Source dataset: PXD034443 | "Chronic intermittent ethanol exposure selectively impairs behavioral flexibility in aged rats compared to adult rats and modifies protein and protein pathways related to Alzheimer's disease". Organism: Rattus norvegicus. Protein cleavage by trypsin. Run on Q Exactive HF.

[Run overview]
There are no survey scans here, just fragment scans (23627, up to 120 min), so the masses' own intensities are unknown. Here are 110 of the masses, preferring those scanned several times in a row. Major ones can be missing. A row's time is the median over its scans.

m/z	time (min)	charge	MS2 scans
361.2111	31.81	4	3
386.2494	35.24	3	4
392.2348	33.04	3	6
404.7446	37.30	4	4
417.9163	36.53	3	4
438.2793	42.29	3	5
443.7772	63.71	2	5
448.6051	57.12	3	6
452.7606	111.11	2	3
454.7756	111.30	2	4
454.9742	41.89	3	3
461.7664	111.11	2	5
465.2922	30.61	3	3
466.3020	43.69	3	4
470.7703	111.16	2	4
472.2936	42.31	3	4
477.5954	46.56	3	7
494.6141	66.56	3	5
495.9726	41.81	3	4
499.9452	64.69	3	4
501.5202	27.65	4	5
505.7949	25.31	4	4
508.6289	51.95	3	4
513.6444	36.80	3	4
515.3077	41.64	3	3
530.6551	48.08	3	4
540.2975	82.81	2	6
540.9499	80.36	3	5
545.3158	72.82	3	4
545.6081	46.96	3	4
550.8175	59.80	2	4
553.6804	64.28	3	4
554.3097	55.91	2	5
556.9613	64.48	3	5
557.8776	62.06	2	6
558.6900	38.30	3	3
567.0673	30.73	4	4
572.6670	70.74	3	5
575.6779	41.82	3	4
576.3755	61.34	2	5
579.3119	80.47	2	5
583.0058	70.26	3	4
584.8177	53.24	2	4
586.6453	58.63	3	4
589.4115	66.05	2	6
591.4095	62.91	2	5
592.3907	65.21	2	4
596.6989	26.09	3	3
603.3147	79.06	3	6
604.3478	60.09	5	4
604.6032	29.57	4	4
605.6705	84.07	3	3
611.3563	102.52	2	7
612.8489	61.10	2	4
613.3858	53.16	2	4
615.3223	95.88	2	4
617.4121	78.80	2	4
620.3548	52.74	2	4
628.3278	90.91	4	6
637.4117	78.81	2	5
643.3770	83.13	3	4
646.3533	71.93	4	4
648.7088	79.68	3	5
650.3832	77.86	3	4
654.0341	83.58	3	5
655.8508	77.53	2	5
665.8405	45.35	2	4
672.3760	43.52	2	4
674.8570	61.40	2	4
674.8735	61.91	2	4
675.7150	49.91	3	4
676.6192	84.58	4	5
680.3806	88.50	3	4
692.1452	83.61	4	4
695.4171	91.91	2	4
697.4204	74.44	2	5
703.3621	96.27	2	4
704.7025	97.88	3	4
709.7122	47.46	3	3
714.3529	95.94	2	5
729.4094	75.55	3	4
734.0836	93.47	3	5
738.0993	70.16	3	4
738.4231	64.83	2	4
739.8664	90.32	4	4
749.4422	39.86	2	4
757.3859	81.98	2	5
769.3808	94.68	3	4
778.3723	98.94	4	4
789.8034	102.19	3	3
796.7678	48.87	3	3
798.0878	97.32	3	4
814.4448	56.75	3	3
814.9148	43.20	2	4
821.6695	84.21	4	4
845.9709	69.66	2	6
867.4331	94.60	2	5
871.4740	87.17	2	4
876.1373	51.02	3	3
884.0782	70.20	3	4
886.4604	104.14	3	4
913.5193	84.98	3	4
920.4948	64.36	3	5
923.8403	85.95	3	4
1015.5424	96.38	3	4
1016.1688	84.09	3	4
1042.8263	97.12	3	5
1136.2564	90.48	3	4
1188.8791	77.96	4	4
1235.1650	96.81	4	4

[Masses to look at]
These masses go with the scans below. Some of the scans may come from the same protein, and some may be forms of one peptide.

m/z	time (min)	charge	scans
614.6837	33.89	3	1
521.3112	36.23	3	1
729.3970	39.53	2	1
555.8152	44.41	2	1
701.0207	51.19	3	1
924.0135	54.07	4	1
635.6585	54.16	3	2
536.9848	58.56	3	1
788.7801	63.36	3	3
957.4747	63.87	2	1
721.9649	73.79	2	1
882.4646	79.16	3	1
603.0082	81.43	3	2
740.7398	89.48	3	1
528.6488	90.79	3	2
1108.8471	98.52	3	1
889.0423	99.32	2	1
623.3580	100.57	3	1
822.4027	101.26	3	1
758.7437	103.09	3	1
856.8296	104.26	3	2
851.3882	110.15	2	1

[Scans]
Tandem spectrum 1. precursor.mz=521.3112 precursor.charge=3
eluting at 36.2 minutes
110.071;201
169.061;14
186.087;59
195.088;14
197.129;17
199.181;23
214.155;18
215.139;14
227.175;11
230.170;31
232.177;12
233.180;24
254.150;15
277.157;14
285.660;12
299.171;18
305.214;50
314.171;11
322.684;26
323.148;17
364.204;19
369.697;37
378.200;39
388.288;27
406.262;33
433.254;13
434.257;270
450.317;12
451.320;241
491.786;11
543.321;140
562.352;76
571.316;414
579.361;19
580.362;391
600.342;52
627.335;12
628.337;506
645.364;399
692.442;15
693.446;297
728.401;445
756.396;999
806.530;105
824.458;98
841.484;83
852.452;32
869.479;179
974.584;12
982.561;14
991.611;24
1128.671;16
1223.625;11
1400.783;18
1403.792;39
Explained peaks:
- y1+ +K(tmtpro), 451.32
- y2+ +E, 580.36
- y3+ +L, 693.45
- y4+ +L, 806.53
- y6+ +GQ, 991.61
- y7+ +H, 1128.67
- b1+ +(tmtpro)-E, 434.26
- b2+ +H, 571.32
- b3+ +G, 628.34
- b4+ +Q, 756.40
- b5+ +L, 869.48
- b6+ +L, 982.56
- b6++, 491.79
- y2-H2O+, 562.35
- y6-NH3+, 974.58
- b2-H2O++, 277.16
- b4-H2O++, 369.70
- b5-NH3+, 852.45
- a1+, 406.26
- a2+, 543.32
- a3+, 600.34
- a4+, 728.40
- a5+, 841.48
- int GQ, 186.09
- int HG, 195.09
- int LL-CO, 199.18
- int LL, 227.18
- int GQL, 299.17
- int HGQ, 323.15
- imm H, 110.07
- tag ion, 305.21
Proposed peptides:
* (tmtpro)-EHGQLLEK(tmtpro) - high, 99%
Protein: Exportin-1 (Xpo1, Q80U96)

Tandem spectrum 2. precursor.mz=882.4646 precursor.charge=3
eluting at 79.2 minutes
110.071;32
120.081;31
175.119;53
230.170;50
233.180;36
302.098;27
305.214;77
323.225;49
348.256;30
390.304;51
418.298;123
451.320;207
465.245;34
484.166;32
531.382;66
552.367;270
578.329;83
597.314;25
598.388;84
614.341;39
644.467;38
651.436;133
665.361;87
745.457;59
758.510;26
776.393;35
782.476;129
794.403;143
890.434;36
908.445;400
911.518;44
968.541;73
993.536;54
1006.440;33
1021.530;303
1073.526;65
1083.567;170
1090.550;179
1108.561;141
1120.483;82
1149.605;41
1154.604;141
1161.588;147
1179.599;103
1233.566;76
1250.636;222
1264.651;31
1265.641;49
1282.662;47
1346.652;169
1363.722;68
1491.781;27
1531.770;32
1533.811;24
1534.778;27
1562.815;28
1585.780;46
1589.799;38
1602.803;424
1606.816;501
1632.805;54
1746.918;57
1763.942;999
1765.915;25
Explained peaks:
- y1+ +K(tmtpro), 451.32
- y2+ +T, 552.37
- y3+ +V, 651.44
- y4+ +M, 782.48
- y5+ +E, 911.52
- y6+ +G, 968.54
- y7+ +N(deam), 1083.57
- y8+ +A, 1154.60
- y9+ +Q, 1282.66
- b1+ +(tmtpro)-C(cam), 465.25
- b2+ +L, 578.33
- b3+ +S, 665.36
- b4+ +E, 794.40
- b5+ +N, 908.45
- b6+ +I, 1021.53
- b7+ +S, 1108.56
- b8+ +A, 1179.60
- b9+ +A, 1250.64
- b10+ +I, 1363.72
- b11+ +Q, 1491.78
- b12+ +A, 1562.82
- y9-H2O+, 1264.65
- y9-NH3+, 1265.64
- b4-H2O+, 776.39
- b5-H2O+, 890.43
- b7-H2O+, 1090.55
- b8-H2O+, 1161.59
- a6+, 993.54
- int N(deam)GE, 302.10
- tag ion, 305.21
Proposed peptides:
* (tmtpro)-C(cam)LSENISAAIQAN(deam)GEMVTK(tmtpro) - high, 99%
Protein: Exportin-1 (Xpo1, Q80U96)

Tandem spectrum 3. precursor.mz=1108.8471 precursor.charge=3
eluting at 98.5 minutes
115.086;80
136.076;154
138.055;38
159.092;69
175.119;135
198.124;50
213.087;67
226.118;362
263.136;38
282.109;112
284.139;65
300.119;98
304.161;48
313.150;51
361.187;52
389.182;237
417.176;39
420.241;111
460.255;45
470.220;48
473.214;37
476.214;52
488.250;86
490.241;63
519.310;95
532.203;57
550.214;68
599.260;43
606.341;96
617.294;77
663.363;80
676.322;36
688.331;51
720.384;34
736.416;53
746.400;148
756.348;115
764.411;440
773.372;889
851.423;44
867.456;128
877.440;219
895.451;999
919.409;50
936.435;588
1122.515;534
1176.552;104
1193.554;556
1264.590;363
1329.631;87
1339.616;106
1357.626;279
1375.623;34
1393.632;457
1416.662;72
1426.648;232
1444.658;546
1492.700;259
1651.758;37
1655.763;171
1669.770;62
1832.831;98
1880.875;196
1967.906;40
Explained peaks:
- y1+ +R, 175.12
- y2+ +E, 304.16
- y3+ +W, 490.24
- y4+ +W, 676.32
- y5+ +P, 773.37
- y6+ +Y, 936.44
- y7+ +W, 1122.52
- y8+ +A, 1193.55
- y9+ +A, 1264.59
- y10+ +E, 1393.63
- y11+ +V, 1492.70
- y12+ +Y, 1655.76
- y14+ +PQ, 1880.88
- y15+ +S, 1967.91
- b1+ +(tmtpro)-D, 420.24
- b2+ +V, 519.31
- b3+ +S, 606.34
- b4+ +G, 663.36
- b5+ +T, 764.41
- b6+ +M, 895.45
- b10+, 1357.63
- b11+ +S, 1444.66
- b13+ +PQ, 1669.77
- b14+ +Y, 1832.83
- y3-NH3+, 473.21
- y5-NH3+, 756.35
- y6-NH3+, 919.41
- y10-H2O+, 1375.62
- b5-H2O+, 746.40
- b6-H2O+, 877.44
- b9-H2O+, 1176.55
- b10-H2O+, 1339.62
- b11-H2O+, 1426.65
- b13-H2O+, 1651.76
- a5+, 736.42
- a6+, 867.46
- a10+, 1329.63
- a11+, 1416.66
- int PQ-CO, 198.12
- int PD, 213.09
- int PQ, 226.12
- int PDS-H2O, 282.11
- int PW, 284.14
- int PDS, 300.12
- int SPQ, 313.15
- int PQY, 389.18
- int PWW, 470.22
- int YSPQ, 476.21
- int PQYV, 488.25
- int PDSYS, 550.21
- int PWWE, 599.26
- int PQYVE, 617.29
- int PQYVEA, 688.33
- imm Y, 136.08
- imm W, 159.09
Proposed peptides:
* (tmtpro)-DVSGTMPDSYSPQYVEAAWYPWWER - high, 99%
Protein: Valine--tRNA ligase (Vars1, Q04462)

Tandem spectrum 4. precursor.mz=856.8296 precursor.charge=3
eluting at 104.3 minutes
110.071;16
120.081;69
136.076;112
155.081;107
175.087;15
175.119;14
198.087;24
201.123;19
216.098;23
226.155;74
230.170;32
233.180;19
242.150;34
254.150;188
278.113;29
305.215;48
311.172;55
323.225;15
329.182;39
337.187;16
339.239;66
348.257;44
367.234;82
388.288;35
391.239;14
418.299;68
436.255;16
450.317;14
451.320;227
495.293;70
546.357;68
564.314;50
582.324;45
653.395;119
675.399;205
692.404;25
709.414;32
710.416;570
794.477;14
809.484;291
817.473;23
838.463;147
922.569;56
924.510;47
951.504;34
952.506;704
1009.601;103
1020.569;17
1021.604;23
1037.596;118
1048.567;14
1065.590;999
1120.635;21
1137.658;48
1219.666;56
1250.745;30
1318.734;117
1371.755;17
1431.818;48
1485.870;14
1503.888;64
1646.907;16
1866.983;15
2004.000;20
Explained peaks:
- y1+ +K(tmtpro), 451.32
- y2+ +W(ox), 653.40
- y3+ +G, 710.42
- y4+ +V, 809.48
- y5+ +L, 922.57
- y6+ +S, 1009.60
- y7+ +Q, 1137.66
- y8+ +I, 1250.75
- y11+ +PGV, 1503.89
- b1+ +(tmtpro)-L, 418.30
- b2+ +Q, 546.36
- b3+ +E, 675.40
- b4+ +Y, 838.46
- b5+ +N, 952.51
- b6+ +I, 1065.59
- b8+ +PG, 1219.67
- b9+ +V, 1318.73
- b10+ +I, 1431.82
- b12+ +QS, 1646.91
- y3-H2O+, 692.40
- y7-NH3+, 1120.64
- y11-H2O+, 1485.87
- b6-NH3+, 1048.57
- a5+, 924.51
- a6+, 1037.60
- int PG, 155.08
- int QS-H2O, 198.09
- int SL, 201.12
- int QS, 216.10
- int IQ, 242.15
- int PGV, 254.15
- int YN, 278.11
- int IQS-H2O, 311.17
- int IQS, 329.18
- int IPGV, 367.23
- int PGVIQ, 495.29
- int PGVIQS, 582.32
- imm Y, 136.08
- tag ion, 305.22
Proposed peptides:
* (tmtpro)-LQEYNIPGVIQSLVGW(ox)K(tmtpro) - fairly high, 90%
Protein: Phosphatidate cytidylyltransferase 2 (Cds2, Q91XU8)

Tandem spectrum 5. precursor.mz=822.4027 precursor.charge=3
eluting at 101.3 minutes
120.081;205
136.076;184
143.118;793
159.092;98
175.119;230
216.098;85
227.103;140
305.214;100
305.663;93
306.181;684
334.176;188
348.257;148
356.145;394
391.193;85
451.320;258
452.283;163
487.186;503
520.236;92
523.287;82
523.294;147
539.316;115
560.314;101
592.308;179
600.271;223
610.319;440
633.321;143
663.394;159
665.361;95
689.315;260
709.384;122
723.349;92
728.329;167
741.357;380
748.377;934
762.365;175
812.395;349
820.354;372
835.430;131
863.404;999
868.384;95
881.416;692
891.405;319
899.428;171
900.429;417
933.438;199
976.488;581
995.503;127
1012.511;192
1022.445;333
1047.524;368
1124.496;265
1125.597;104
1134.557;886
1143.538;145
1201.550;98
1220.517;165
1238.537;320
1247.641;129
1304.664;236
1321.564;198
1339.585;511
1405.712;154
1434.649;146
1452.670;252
Explained peaks:
- y1+ +R, 175.12
- y3+ +ES, 391.19
- y4+ +E, 520.24
- y5+ +L, 633.32
- y6+ +E, 762.37
- y7+ +E, 891.41
- y8+ +M, 1022.45
- b2+ +(tmtpro)-AM(ox), 523.29
- b3+ +S, 610.32
- b4+ +M, 741.36
- b5+ +A, 812.40
- b6+ +S, 899.43
- b7+ +I, 1012.51
- b8+ +L, 1125.60
- y10-NH3+, 1220.52
- y11-NH3+, 1321.56
- y12-NH3+, 1434.65
- b3-H2O+, 592.31
- b4-H2O+, 723.35
- b6-CH4SO+, 835.43
- b6-H2O+, 881.42
- a1+, 348.26
- tag ion, 305.21
- b6+ isotope, 900.43
Proposed peptides:
* (tmtpro)-AM(ox)SMASILTNTMEELEESR with an M+2 precursor - medium, 80%
* (tmtpro)-AM(ox)SMASILTN(deam)TMEELEESR with an M+1 precursor - very low, 10%
Protein: Sodium channel protein type 2 subunit alpha (Scn2a, P04775)

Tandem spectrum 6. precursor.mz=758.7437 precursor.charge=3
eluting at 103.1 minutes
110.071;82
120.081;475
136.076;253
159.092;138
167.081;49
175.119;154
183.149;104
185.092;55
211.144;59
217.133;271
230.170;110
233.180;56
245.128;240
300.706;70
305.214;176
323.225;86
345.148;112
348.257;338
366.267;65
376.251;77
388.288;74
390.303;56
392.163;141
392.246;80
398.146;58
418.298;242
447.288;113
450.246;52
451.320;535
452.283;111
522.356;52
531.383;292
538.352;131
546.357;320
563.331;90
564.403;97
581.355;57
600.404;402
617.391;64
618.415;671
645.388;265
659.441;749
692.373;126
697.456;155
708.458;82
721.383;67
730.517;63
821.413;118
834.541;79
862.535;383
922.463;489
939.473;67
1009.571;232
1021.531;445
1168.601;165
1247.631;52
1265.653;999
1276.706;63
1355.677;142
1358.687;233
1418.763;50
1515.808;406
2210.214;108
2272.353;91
Explained peaks:
- y1+ +R, 175.12
- y3+ +FQ, 450.25
- y4+ +L, 563.33
- y5+ +E, 692.37
- y6+ +E, 821.41
- y7+ +T, 922.46
- y8+ +V, 1021.53
- y9+ +F, 1168.60
- y10+ +P, 1265.65
- b1+ +(tmtpro)-L, 418.30
- b2+ +L, 531.38
- b3+ +S, 618.42
- b5+ +PF, 862.54
- b6+ +M(ox), 1009.57
- y10-H2O+, 1247.63
- b3-H2O+, 600.40
- b4-H2O+, 697.46
- a1+, 390.30
- a5+, 834.54
- int SP-H2O, 167.08
- int SP, 185.09
- int PF-CO, 217.13
- int PF, 245.13
- int PFM(ox), 392.16
- imm F, 120.08
- tag ion, 305.21
Proposed peptides:
* (tmtpro)-LLSPFM(ox)PFVTEELFQR - high, 99%
Protein: Valine--tRNA ligase (Vars1, Q04462)

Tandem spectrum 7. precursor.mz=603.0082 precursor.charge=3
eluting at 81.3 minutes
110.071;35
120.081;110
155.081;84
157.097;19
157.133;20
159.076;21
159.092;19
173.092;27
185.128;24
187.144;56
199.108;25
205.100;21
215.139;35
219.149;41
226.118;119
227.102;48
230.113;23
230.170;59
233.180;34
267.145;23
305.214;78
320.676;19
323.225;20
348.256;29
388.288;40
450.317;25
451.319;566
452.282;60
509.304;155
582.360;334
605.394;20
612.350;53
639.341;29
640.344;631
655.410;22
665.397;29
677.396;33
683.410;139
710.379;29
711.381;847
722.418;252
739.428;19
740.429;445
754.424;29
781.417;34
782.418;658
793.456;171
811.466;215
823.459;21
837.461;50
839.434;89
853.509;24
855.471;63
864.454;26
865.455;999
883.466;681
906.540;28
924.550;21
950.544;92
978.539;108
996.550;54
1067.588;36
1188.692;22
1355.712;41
Explained peaks:
- y1+ +K(tmtpro), 451.32
- y2+ +M, 582.36
- y3+ +T, 683.41
- y4+ +G, 740.43
- y5+ +A, 811.47
- y6+ +L, 924.55
- b1+ +(tmtpro)-F, 452.28
- b2+ +G, 509.30
- b3+ +M, 640.34
- b4+ +A, 711.38
- b5+ +A, 782.42
- b6+ +T, 883.47
- b7+ +L, 996.55
- b8+ +A, 1067.59
- y3-H2O+, 665.40
- y4-H2O+, 722.42
- y5-H2O+, 793.46
- y6-H2O+, 906.54
- b6-H2O+, 865.46
- b7-H2O+, 978.54
- a3+, 612.35
- a5+, 754.42
- a6+, 855.47
- int AT-H2O, 155.08
- int LA-CO, 157.13
- int GT, 159.08
- int AT, 173.09
- int LA, 185.13
- int TL-CO, 187.14
- int TL, 215.14
- int AGT, 230.11
- imm F, 120.08
- tag ion, 305.21
Proposed peptides:
* (tmtpro)-FGMAATLAGTMK(tmtpro) - high, 99%
Protein: Very long-chain specific acyl-CoA dehydrogenase, mitochondrial (Acadvl, P45953)

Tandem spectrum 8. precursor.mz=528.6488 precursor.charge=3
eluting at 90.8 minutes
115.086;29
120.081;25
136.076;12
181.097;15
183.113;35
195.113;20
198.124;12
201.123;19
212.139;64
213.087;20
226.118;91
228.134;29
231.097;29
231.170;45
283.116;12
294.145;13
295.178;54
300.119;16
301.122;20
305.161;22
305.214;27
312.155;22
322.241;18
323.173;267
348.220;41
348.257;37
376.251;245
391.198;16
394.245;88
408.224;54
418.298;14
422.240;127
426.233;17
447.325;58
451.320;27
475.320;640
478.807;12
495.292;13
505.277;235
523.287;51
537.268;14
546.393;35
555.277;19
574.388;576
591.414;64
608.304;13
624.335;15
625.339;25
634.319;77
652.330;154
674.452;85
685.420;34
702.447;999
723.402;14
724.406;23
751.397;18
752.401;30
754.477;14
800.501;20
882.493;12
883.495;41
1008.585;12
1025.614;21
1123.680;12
Explained peaks:
- y2+ +VL, 231.17
- y8+, 882.49
- b1+ +(tmtpro)-A, 376.25
- b2+ +V, 475.32
- b3+ +V, 574.39
- b4+ +Q, 702.45
- b8+, 1123.68
- b4-NH3+, 685.42
- a1+, 348.26
- a2+, 447.33
- a3+, 546.39
- a4+, 674.45
- int VT-H2O, 183.11
- int PP, 195.11
- int QP-CO, 198.12
- int VT, 201.12
- int TE-H2O, 213.09
- int QP, 226.12
- int VQ, 228.13
- int TE, 231.10
- int QPP, 323.17
- int VQPP, 422.24
- int PQVT, 426.23
- int PPQVT, 523.29
- int PQVTE, 555.28
- int PPQVTE, 652.33
- tag ion, 305.21
Proposed peptides:
* (tmtpro)-AVVQPPQVTEVL - high, 99%
Protein: MAP7 domain-containing protein 1 (Map7d1, A0A8I5ZM56)

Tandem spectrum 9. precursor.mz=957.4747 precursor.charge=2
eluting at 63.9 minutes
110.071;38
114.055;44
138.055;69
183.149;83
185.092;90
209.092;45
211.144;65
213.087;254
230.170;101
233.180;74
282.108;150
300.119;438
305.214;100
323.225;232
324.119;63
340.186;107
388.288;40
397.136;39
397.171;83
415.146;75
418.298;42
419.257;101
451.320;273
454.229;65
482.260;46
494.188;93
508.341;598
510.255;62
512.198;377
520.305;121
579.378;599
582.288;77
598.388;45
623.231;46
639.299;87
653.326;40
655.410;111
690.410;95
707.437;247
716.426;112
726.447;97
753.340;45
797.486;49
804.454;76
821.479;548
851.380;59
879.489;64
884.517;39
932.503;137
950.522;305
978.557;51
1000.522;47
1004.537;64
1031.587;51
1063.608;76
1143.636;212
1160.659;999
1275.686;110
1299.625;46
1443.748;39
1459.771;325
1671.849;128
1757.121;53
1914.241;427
Explained peaks:
- y1+ +K(tmtpro), 451.32
- y2+ +G, 508.34
- y3+ +A, 579.38
- y4+ +Q, 707.44
- y5+ +N, 821.48
- y6+ +E, 950.52
- y7+ +L, 1063.61
- y8+ +P, 1160.66
- y9+ +D, 1275.69
- y11+ +PS, 1459.77
- y13+ +PD, 1671.85
- b1+ +(ac)-A, 114.06
- y4-NH3+, 690.41
- y5-NH3+, 804.45
- y6-H2O+, 932.50
- y8-NH3+, 1143.64
- int PL-CO, 183.15
- int PS, 185.09
- int PL, 211.14
- int PD, 213.09
- int DPS-H2O, 282.11
- int DPS, 300.12
- int PLE, 340.19
- int PDPS, 397.17
- int DPSD, 415.15
- int PLEN, 454.23
- int PSDPL, 510.26
- int PDPSD, 512.20
- int PLENQ, 582.29
- int PSDPLE, 639.30
- int PLENQA, 653.33
- tag ion, 305.21
Proposed peptides:
* (ac)-AEPDPSDPLENQAGK(tmtpro) - high, 99%
Protein: NAD-dependent protein deacetylase (Sirt2, A6J9K9)

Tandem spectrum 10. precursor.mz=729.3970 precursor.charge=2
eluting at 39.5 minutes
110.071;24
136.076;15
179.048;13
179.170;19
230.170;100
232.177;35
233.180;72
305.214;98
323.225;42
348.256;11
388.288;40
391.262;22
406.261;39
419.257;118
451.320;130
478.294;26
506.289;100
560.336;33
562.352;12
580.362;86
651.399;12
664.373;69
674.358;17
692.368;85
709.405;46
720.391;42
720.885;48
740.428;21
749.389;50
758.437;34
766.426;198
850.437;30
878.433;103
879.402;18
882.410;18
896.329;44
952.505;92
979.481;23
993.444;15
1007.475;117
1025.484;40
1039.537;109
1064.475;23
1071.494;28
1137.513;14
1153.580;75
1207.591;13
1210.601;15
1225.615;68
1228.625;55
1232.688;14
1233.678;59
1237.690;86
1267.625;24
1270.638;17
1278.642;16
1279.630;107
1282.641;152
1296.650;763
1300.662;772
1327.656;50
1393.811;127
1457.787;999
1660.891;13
Explained peaks:
- y1+ +K(tmtpro), 451.32
- y2+ +E, 580.36
- y3+ +E, 709.41
- y4+ +G, 766.43
- y5+ +W, 952.51
- y6+ +S, 1039.54
- b1+ +(tmtpro)-N, 419.26
- b2+ +S, 506.29
- b3+ +W, 692.37
- b4+ +G, 749.39
- b5+ +E, 878.43
- b6+ +E, 1007.48
- y2-H2O+, 562.35
- b3-H2O+, 674.36
- a1+, 391.26
- a2+, 478.29
- a3+, 664.37
- a5+, 850.44
- a6+, 979.48
- p-H2O++, 720.39
- p-NH3++, 720.89
- p+, 1457.79
- tag ion, 305.21
Proposed peptides:
* (tmtpro)-NSWGEEK(tmtpro) - high, 99%
Protein: Junctophilin (Jph3, D3ZWH2)

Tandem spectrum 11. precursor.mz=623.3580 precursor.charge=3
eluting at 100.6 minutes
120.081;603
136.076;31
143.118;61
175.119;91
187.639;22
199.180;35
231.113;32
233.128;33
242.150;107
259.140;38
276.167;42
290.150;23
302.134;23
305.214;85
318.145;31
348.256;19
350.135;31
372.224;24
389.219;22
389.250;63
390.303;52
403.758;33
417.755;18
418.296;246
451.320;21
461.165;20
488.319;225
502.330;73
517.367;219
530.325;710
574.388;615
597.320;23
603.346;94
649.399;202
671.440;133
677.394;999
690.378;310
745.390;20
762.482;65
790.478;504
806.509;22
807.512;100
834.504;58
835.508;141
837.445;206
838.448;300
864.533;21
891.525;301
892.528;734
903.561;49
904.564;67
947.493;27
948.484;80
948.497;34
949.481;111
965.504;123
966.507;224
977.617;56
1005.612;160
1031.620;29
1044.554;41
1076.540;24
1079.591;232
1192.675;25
Explained peaks:
- y1+ +R, 175.12
- y2+ +T, 276.17
- y3+ +L, 389.25
- y4+ +V, 488.32
- y5+ +D, 603.35
- y6+ +S, 690.38
- y7+ +F, 837.45
- y8+ +Q, 965.50
- b2+ +(tmtpro)-PQ, 530.33
- b3+ +F, 677.39
- b4+ +L, 790.48
- b5+ +L, 903.56
- b6+ +Q, 1031.62
- y2-NH3+, 259.14
- y3-NH3+, 372.22
- y8-H2O+, 947.49
- y8-NH3+, 948.48
- a2+, 502.33
- a3+, 649.40
- a4+, 762.48
- int LQ, 242.15
- int SDV, 302.13
- int FSD, 350.14
- int QFL, 389.22
- imm F, 120.08
- tag ion, 305.21
Proposed peptides:
* (tmtpro)-PQFLLQFSDVLTR - high, 99%
Protein: Proline dehydrogenase (Prodh, F1MAR6)

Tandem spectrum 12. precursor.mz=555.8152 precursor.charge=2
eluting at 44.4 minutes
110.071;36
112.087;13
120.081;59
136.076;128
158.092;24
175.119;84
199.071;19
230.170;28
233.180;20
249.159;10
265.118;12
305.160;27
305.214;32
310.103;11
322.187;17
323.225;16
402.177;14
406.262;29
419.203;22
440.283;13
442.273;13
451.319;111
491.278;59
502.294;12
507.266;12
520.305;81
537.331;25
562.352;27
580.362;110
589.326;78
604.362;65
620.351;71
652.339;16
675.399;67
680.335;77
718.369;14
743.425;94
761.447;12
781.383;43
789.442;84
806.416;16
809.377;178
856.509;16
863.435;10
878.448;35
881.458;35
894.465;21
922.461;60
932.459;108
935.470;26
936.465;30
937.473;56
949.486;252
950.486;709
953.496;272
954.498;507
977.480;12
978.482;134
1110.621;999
Explained peaks:
- y1+ +R, 175.12
- y2+ +F, 322.19
- y4+ +AN, 507.27
- y5+ +L, 620.35
- b2+ +(tmtpro)-GE, 491.28
- b3+ +L, 604.36
- b4+ +A, 675.40
- b5+ +N, 789.44
- y1-NH3+, 158.09
- y2-NH3+, 305.16
- y3-NH3+, 419.20
- a5+, 761.45
- p+, 1110.62
- imm R-NH3, 112.09
- imm F, 120.08
- tag ion, 305.21
Proposed peptides:
* (tmtpro)-GELANFR - fairly high, 90%
Protein: Brefeldin A-inhibited guanine nucleotide-exchange protein 1 (Arfgef1, D4A631) (or a close relative)

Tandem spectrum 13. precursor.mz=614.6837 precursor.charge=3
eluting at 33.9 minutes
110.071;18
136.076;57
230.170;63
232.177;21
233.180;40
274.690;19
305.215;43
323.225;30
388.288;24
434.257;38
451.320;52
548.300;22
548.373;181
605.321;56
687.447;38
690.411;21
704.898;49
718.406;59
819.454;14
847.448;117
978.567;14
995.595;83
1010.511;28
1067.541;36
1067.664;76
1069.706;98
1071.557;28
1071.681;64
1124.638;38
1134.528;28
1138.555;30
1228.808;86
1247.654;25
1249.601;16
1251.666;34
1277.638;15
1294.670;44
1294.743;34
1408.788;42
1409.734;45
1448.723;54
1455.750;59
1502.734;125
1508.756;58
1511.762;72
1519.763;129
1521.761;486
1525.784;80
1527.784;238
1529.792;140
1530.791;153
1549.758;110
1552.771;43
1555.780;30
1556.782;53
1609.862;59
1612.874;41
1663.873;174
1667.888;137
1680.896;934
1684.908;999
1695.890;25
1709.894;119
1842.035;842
Explained peaks:
- y1+ +K(tmtpro), 451.32
- y2+ +P, 548.37
- y2++, 274.69
- y5+ +YQR, 995.60
- y6+ +E, 1124.64
- y8+ +GL, 1294.74
- y9+ +N, 1408.79
- y9++, 704.90
- b1+ +(tmtpro)-E, 434.26
- b2+ +N, 548.30
- b3+ +G, 605.32
- b4+ +L, 718.41
- b5+ +E, 847.45
- b6+ +Y, 1010.51
- b8+ +QR, 1294.67
- y3-NH3+, 687.45
- y5-NH3+, 978.57
- b8-NH3+, 1277.64
- a4+, 690.41
- a5+, 819.45
- p+, 1842.04
- imm Y, 136.08
- tag ion, 305.22
Proposed peptides:
* (tmtpro)-ENGLEYQRPK(tmtpro) - fairly high, 90%
Protein: Junctophilin (Jph3, D3ZWH2)

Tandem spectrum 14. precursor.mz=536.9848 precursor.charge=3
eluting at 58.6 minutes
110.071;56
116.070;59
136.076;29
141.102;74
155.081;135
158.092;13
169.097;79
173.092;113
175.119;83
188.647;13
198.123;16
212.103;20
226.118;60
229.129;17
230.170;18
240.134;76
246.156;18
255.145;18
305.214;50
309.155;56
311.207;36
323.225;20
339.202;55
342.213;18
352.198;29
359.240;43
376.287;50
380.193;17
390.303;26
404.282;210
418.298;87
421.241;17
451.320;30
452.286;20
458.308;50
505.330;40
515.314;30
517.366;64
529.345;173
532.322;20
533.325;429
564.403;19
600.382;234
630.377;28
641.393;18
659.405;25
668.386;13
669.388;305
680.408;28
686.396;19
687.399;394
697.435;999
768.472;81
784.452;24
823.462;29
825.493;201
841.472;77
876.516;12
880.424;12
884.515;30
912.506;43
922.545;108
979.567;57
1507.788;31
Explained peaks:
- y1+ +R, 175.12
- y2+ +A, 246.16
- y3+ +L, 359.24
- y4+ +V, 458.31
- y5+ +A, 529.35
- y6+ +A, 600.38
- y7+ +P, 697.44
- y8+ +A, 768.47
- y9+ +G, 825.49
- y10+ +P, 922.55
- y11+ +G, 979.57
- b1+ +(tmtpro)-V, 404.28
- b2+ +E, 533.33
- b3+ +P, 630.38
- b4+ +G, 687.40
- b5+ +P, 784.45
- b6+ +G, 841.47
- b7+ +A, 912.51
- y1-NH3+, 158.09
- y2-NH3+, 229.13
- y3-NH3+, 342.21
- y7-NH3+, 680.41
- b2-H2O+, 515.31
- b4-H2O+, 669.39
- b6-H2O+, 823.46
- a1+, 376.29
- a2+, 505.33
- a4+, 659.41
- a7+, 884.52
- int AP-CO, 141.10
- int PG, 155.08
- int AP, 169.10
- int GPG, 212.10
- int PGA, 226.12
- int APA, 240.13
- int PGPG, 309.16
- int PAAV, 339.20
- int PGPGA, 380.19
- int PAAVL, 452.29
- tag ion, 305.21
Proposed peptides:
* (tmtpro)-VEPGPGAPAAVLAR - high, 99%
Protein: MAP7 domain-containing protein 1 (Map7d1, A0A8I5ZM56)

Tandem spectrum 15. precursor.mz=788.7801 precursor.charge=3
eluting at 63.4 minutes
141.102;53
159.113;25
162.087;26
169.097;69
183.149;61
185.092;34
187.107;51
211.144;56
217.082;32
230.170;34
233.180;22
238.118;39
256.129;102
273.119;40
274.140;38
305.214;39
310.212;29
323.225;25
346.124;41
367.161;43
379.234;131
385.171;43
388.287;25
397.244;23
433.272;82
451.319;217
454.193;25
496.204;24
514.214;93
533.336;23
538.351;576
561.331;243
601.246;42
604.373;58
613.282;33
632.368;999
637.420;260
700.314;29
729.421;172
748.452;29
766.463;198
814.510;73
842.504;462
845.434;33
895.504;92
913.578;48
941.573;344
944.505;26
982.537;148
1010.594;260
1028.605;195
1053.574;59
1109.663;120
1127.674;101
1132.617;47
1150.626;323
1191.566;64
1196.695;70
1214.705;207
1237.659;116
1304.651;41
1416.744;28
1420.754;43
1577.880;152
Explained peaks:
- y1+ +K(tmtpro), 451.32
- y2+ +S, 538.35
- y3+ +V, 637.42
- y4+ +E, 766.46
- y5+ +E, 895.50
- y6+ +S, 982.54
- y7+ +A, 1053.57
- y8+ +P, 1150.63
- y9+ +S, 1237.66
- b1+ +(tmtpro)-Q, 433.27
- b2+ +Q, 561.33
- b3+ +A, 632.37
- b4+ +P, 729.42
- b5+ +L, 842.50
- b6+ +V, 941.57
- b7+ +S, 1028.61
- b8+ +V, 1127.67
- b9+ +S, 1214.71
- y4-H2O+, 748.45
- y8-H2O+, 1132.62
- b7-H2O+, 1010.59
- b8-H2O+, 1109.66
- b9-H2O+, 1196.70
- a2+, 533.34
- a3+, 604.37
- a5+, 814.51
- a6+, 913.58
- int AP-CO, 141.10
- int VS-CO, 159.11
- int AP, 169.10
- int PL-CO, 183.15
- int SP, 185.09
- int VS, 187.11
- int PL, 211.14
- int SE, 217.08
- int SPA-H2O, 238.12
- int SPA, 256.13
- int SVS, 274.14
- int PLV, 310.21
- int SEE, 346.12
- int PASE, 385.17
- int PLVS, 397.24
- int PASEE, 514.21
- int PASEEV, 613.28
- tag ion, 305.21
Proposed peptides:
* (tmtpro)-QQAPLVSVSPASEEVSK(tmtpro) - high, 99%
Protein: Brefeldin A-inhibited guanine nucleotide-exchange protein 1 (Arfgef1, D4A631)

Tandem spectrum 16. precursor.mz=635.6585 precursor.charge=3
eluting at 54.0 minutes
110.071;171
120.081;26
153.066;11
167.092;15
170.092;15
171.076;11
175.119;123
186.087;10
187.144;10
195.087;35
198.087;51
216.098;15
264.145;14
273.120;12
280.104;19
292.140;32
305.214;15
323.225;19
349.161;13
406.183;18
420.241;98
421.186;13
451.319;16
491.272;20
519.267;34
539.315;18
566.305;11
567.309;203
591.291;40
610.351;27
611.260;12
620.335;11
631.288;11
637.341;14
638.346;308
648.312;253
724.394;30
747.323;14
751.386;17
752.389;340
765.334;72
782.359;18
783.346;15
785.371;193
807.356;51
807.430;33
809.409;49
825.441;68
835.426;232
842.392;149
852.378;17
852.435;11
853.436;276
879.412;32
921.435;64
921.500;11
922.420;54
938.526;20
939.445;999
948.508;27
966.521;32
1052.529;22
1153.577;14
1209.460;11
Explained peaks:
- y1+ +R, 175.12
- y3+ +MD, 421.19
- y5+ +GI, 591.29
- y6+ +G, 648.31
- y7+ +H, 785.37
- y8+ +G, 842.39
- y9+ +P, 939.45
- y10+ +I, 1052.53
- y11+ +T, 1153.58
- b1+ +(tmtpro)-D, 420.24
- b2+ +F, 567.31
- b3+ +A, 638.35
- b4+ +N, 752.39
- b5+ +T, 853.44
- b6+ +I, 966.52
- y2-NH3+, 273.12
- y6-NH3+, 631.29
- y9-H2O+, 921.44
- y9-NH3+, 922.42
- b3-H2O+, 620.34
- b5-H2O+, 835.43
- b6-H2O+, 948.51
- a2+, 539.32
- a3+, 610.35
- a4+, 724.39
- a5+, 825.44
- a6+, 938.53
- int GH-CO, 167.09
- int AN, 186.09
- int GH, 195.09
- int NT-H2O, 198.09
- int NT, 216.10
- int PGH, 292.14
- int PGHG, 349.16
- int PGHGG, 406.18
- int PGHGGI, 519.27
- imm H, 110.07
- imm F, 120.08
- tag ion, 305.21
Proposed peptides:
* (tmtpro)-DFANTIPGHGGIMDR - high, 99%
Protein: Phosphatidate cytidylyltransferase 2 (Cds2, Q91XU8) (or a close relative)

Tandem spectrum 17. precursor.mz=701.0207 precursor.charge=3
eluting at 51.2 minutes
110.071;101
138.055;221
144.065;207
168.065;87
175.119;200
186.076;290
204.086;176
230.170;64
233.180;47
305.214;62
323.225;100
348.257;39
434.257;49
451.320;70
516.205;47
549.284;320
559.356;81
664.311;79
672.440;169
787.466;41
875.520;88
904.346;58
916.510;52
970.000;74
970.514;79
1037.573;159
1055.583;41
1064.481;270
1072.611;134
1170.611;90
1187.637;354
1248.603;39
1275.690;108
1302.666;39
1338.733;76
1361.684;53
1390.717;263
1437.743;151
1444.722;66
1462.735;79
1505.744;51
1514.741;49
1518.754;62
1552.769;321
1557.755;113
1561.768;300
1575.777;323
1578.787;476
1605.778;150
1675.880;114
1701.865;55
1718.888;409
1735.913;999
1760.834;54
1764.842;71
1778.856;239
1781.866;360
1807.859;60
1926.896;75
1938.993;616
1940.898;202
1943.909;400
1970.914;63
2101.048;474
Explained peaks:
- y1+ +R, 175.12
- y5+, 559.36
- y6+ +I, 672.44
- y7+ +D, 787.47
- y8+ +E, 916.51
- y9+ +R, 1072.61
- y10+ +D, 1187.64
- y11+ +D, 1302.67
- b1+ +(tmtpro)-E, 434.26
- b2+ +D, 549.28
- b3+ +D, 664.31
- b6+ +RED, 1064.48
- b8+ +IA, 1248.60
- b9+ +L, 1361.68
- b10+ +T, 1462.74
- y9-NH3+, 1055.58
- y10-NH3+, 1170.61
- b10-H2O+, 1444.72
- ox HexNAc fragment, 138.06
- ox HexNAc fragment, 144.07
- ox HexNAc-2H2O, 168.07
- ox HexNAc-H2O, 186.08
- ox HexNAc, 204.09
- Y1++, 970.00
- Y0+, 1735.91
- Y1+, 1938.99
- p+, 2101.05
- int DDRE, 516.21
- tag ion, 305.21
Proposed peptides:
* (tmtpro)-EDDREDIALT(O-HexNAc1Hex1)VR - fairly high, 90%
Protein: Versican core protein (Vcan, D4A8Y6)

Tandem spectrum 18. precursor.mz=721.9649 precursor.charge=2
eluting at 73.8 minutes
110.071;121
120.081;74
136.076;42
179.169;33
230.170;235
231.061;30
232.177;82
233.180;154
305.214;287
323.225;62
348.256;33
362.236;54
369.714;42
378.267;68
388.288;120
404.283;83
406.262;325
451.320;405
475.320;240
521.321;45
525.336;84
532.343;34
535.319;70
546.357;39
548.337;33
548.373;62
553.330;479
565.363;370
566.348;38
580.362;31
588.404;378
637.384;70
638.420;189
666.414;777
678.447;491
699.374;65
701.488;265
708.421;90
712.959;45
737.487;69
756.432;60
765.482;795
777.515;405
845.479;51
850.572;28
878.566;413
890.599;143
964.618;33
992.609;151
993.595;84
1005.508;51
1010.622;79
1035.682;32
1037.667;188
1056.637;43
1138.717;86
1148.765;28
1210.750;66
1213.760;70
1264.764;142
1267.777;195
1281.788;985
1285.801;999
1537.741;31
Explained peaks:
- y1+ +K(tmtpro), 451.32
- y2+ +N, 565.36
- y3+ +L, 678.45
- y4+ +V, 777.52
- y5+ +I, 890.60
- y6+ +F, 1037.67
- b1+ +(tmtpro)-T, 406.26
- b2+ +F, 553.33
- b3+ +I, 666.41
- b4+ +V, 765.48
- b5+ +L, 878.57
- b6+ +N, 992.61
- y2-NH3+, 548.34
- b2-H2O+, 535.32
- a1+, 378.27
- a2+, 525.34
- a3+, 638.42
- a4+, 737.49
- a5+, 850.57
- a6+, 964.62
- p-H2O++, 712.96
- imm F, 120.08
- tag ion, 305.21
Proposed peptides:
* (tmtpro)-TFIVLNK(tmtpro) - high, 99%
Protein: Sodium channel protein type 2 subunit alpha (Scn2a, P04775) (or a close relative)

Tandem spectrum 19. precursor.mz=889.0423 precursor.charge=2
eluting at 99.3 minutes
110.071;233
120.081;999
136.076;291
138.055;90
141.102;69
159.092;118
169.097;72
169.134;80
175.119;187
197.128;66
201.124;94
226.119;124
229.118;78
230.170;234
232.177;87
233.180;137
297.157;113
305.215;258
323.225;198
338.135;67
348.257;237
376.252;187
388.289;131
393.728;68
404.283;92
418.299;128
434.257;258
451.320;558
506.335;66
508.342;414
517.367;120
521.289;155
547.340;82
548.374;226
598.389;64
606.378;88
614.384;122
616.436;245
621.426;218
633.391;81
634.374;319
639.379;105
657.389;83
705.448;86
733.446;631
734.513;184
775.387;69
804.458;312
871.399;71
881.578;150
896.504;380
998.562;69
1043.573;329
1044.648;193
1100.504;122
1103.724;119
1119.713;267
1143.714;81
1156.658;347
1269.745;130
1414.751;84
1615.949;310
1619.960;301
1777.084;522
Explained peaks:
- y1+ +K(tmtpro), 451.32
- y2+ +G, 508.34
- y3+ +I, 621.43
- y4+ +L, 734.51
- y5+ +F, 881.58
- y6+ +Y, 1044.65
- y7+ +V, 1143.71
- b1+ +(tmtpro)-E, 434.26
- b2+ +S, 521.29
- b3+ +L, 634.37
- b4+ +V, 733.45
- b5+ +Y, 896.50
- b6+ +F, 1043.57
- b7+ +L, 1156.66
- b8+ +I, 1269.75
- a3+, 606.38
- a4+, 705.45
- p+, 1777.08
- int SL, 201.12
- imm F, 120.08
- imm Y, 136.08
- tag ion, 305.22
Proposed peptides:
* (tmtpro)-ESLVYFLIGK(tmtpro) - high, 99%
Protein: Cell division cycle protein 27 homolog (Cdc27, Q4V8A2)

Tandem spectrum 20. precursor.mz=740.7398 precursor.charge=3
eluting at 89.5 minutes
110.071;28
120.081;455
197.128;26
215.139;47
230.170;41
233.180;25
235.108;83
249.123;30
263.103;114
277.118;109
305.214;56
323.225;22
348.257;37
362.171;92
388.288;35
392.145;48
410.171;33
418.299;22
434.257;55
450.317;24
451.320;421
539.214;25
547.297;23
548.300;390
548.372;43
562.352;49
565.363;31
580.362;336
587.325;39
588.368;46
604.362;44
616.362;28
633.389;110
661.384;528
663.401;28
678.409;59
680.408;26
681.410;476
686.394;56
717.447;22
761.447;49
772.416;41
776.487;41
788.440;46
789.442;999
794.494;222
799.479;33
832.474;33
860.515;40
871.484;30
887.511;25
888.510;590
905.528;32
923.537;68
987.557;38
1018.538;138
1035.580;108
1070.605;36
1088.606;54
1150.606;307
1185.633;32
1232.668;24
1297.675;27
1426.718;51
Explained peaks:
- y1+ +K(tmtpro), 451.32
- y2+ +E, 580.36
- y3+ +T, 681.41
- y4+ +L, 794.49
- y5+ +E, 923.54
- y6+ +F, 1070.61
- y7+ +D, 1185.63
- b1+ +(tmtpro)-E, 434.26
- b2+ +N, 548.30
- b3+ +I, 661.38
- b4+ +Q, 789.44
- b5+ +V, 888.51
- b6+ +F, 1035.58
- b7+ +D, 1150.61
- b8+ +F, 1297.68
- b9+ +E, 1426.72
- y2-H2O+, 562.35
- y3-H2O+, 663.40
- y4-H2O+, 776.49
- y5-H2O+, 905.53
- b4-NH3+, 772.42
- b5-NH3+, 871.48
- a3+, 633.39
- a4+, 761.45
- a5+, 860.52
- int LT-H2O, 197.13
- int LT, 215.14
- int FD-CO, 235.11
- int FE-CO, 249.12
- int FD, 263.10
- int FE, 277.12
- int VFD, 362.17
- int DFE, 392.15
- int FDF, 410.17
- int FDFE, 539.21
- imm F, 120.08
- tag ion, 305.21
Proposed peptides:
* (tmtpro)-ENIQVFDFELTEK(tmtpro) - high, 99%
Protein: 1,5-anhydro-D-fructose reductase (Akr1e2, Q5U1Y4)

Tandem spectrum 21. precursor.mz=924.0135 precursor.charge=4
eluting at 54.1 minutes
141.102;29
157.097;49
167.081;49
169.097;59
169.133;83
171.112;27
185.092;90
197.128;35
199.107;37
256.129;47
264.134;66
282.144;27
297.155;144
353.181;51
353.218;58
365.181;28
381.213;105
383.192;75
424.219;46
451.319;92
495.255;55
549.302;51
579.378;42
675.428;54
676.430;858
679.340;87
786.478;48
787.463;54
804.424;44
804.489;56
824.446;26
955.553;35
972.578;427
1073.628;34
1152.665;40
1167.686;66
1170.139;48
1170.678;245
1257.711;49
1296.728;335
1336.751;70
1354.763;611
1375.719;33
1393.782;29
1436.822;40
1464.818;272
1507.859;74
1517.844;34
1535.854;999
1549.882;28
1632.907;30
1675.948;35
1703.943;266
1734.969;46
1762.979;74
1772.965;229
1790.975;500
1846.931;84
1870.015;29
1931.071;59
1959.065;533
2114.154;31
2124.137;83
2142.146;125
Explained peaks:
- y1+ +K(tmtpro), 451.32
- y2+ +Q, 579.38
- y3+ +P, 676.43
- y4+ +Q, 804.49
- y6+ +PA, 972.58
- y7+ +T, 1073.63
- y8+ +P, 1170.68
- y9+ +S, 1257.71
- y10+ +P, 1354.76
- y14+, 1734.97
- b5+, 1167.69
- b6+ +E, 1296.73
- b7+ +P, 1393.78
- b8+ +A, 1464.82
- b9+ +A, 1535.85
- b10+ +P, 1632.91
- b11+ +A, 1703.94
- b12+ +S, 1790.98
- b14+ +PA, 1959.07
- b18++, 1170.14
- y4-H2O+, 786.48
- y4-NH3+, 787.46
- y6-NH3+, 955.55
- y8-H2O+, 1152.67
- y10-H2O+, 1336.75
- b9-H2O+, 1517.84
- b12-H2O+, 1772.97
- b13-H2O+, 1870.02
- a8+, 1436.82
- a9+, 1507.86
- a11+, 1675.95
- a12+, 1762.98
- a14+, 1931.07
- int PA-CO, 141.10
- int SP-CO, 157.10
- int SP-H2O, 167.08
- int PA, 169.10
- int PV-CO, 169.13
- int PT-CO, 171.11
- int SP, 185.09
- int PV, 197.13
- int PT, 199.11
- int PAS, 256.13
- int PSP-H2O, 264.13
- int PSP, 282.14
- int PAQ, 297.16
- int PASP, 353.18
- int PSPV, 381.21
- int PSPT, 383.19
- int PASPA, 424.22
- int PTPAQ, 495.26
- int PAPSPV, 549.30
Proposed peptides:
* (tmtpro)-TAEEK(tmtpro)EPAAPASPAPSPVPSPTPAQPQK(tmtpro) - high, 99%
Protein: MAP7 domain-containing protein 1 (Map7d1, A0A8I5ZM56)

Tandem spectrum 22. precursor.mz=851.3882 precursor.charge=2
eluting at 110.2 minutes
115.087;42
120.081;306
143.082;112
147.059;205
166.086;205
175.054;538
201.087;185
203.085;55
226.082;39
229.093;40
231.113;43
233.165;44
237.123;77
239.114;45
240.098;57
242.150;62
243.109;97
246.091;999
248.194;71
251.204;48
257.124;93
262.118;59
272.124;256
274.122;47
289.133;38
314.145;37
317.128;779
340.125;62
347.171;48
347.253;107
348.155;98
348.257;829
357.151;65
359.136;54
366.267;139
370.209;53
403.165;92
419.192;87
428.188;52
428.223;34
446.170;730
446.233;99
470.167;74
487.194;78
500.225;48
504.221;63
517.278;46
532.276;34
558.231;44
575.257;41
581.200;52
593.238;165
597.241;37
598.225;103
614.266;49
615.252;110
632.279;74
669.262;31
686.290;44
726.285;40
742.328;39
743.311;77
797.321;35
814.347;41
Explained peaks: -
Proposed peptides: no peptide assigned

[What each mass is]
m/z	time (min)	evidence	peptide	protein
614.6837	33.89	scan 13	(tmtpro)-ENGLEYQRPK(tmtpro)	Jph3
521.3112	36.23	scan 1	(tmtpro)-EHGQLLEK(tmtpro)	Xpo1
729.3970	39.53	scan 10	(tmtpro)-NSWGEEK(tmtpro)	Jph3
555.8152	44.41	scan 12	(tmtpro)-GELANFR	Arfgef1 (or a close relative)
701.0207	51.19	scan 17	(tmtpro)-EDDREDIALT(O-HexNAc1Hex1)VR	Vcan
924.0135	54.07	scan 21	(tmtpro)-TAEEK(tmtpro)EPAAPASPAPSPVPSPTPAQPQK(tmtpro)	Map7d1
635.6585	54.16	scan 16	(tmtpro)-DFANTIPGHGGIMDR	Cds2 (or a close relative)
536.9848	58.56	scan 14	(tmtpro)-VEPGPGAPAAVLAR	Map7d1
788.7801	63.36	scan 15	(tmtpro)-QQAPLVSVSPASEEVSK(tmtpro)	Arfgef1
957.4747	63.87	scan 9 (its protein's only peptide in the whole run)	(ac)-AEPDPSDPLENQAGK(tmtpro)	Sirt2 (rests on one peptide)
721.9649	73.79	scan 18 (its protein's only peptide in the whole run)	(tmtpro)-TFIVLNK(tmtpro)	Scn2a (or a close relative) (rests on one peptide)
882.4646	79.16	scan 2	(tmtpro)-C(cam)LSENISAAIQAN(deam)GEMVTK(tmtpro)	Xpo1
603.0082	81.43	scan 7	(tmtpro)-FGMAATLAGTMK(tmtpro)	Acadvl
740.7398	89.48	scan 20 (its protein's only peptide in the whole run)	(tmtpro)-ENIQVFDFELTEK(tmtpro)	Akr1e2 (rests on one peptide)
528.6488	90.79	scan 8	(tmtpro)-AVVQPPQVTEVL	Map7d1
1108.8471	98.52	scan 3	(tmtpro)-DVSGTMPDSYSPQYVEAAWYPWWER	Vars1
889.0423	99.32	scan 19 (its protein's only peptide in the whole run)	(tmtpro)-ESLVYFLIGK(tmtpro)	Cdc27 (rests on one peptide)
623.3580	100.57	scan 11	(tmtpro)-PQFLLQFSDVLTR	Prodh
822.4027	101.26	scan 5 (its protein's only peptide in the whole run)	(tmtpro)-AM(ox)SMASILTNTMEELEESR with an M+2 precursor (uncertain)	Scn2a (rests on one peptide)
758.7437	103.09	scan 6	(tmtpro)-LLSPFM(ox)PFVTEELFQR	Vars1
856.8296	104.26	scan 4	(tmtpro)-LQEYNIPGVIQSLVGW(ox)K(tmtpro)	Cds2
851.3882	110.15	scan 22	unlabelled	-

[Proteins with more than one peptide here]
- Scans 1 and 2: 2 peptides of Exportin-1 (Xpo1, Q80U96). These scans cover residues 332-339 and 723-741 of its 1071 residues.
- Scans 3 and 6: 2 peptides of Valine--tRNA ligase (Vars1, Q04462). These scans cover residues 291-315 and 1059-1074 of its 1264 residues.
- Scans 4 and 16: 2 peptides of Phosphatidate cytidylyltransferase 2 (Cds2, Q91XU8). These scans cover residues 311-327 and 366-380 of its 443 residues. 1 of the peptides could also come from a close relative.
- Scans 5 and 18: 2 peptides of Sodium channel protein type 2 subunit alpha (Scn2a, P04775). These scans cover residues 90-96 and 704-722 of its 2005 residues. 1 of the peptides could also come from a close relative.
- Scans 8, 14 and 21: 3 peptides of MAP7 domain-containing protein 1 (Map7d1, A0A8I5ZM56). These scans cover residues 7-20, 533-560 and 838-849 of its 849 residues.
- Scans 10 and 13: 2 peptides of Junctophilin (Jph3, D3ZWH2). These scans cover residues 427-436 and 529-535 of its 749 residues.
- Scans 12 and 15: 2 peptides of Brefeldin A-inhibited guanine nucleotide-exchange protein 1 (Arfgef1, D4A631). These scans cover residues 1222-1228 and 1582-1598 of its 1846 residues. 1 of the peptides could also come from a close relative.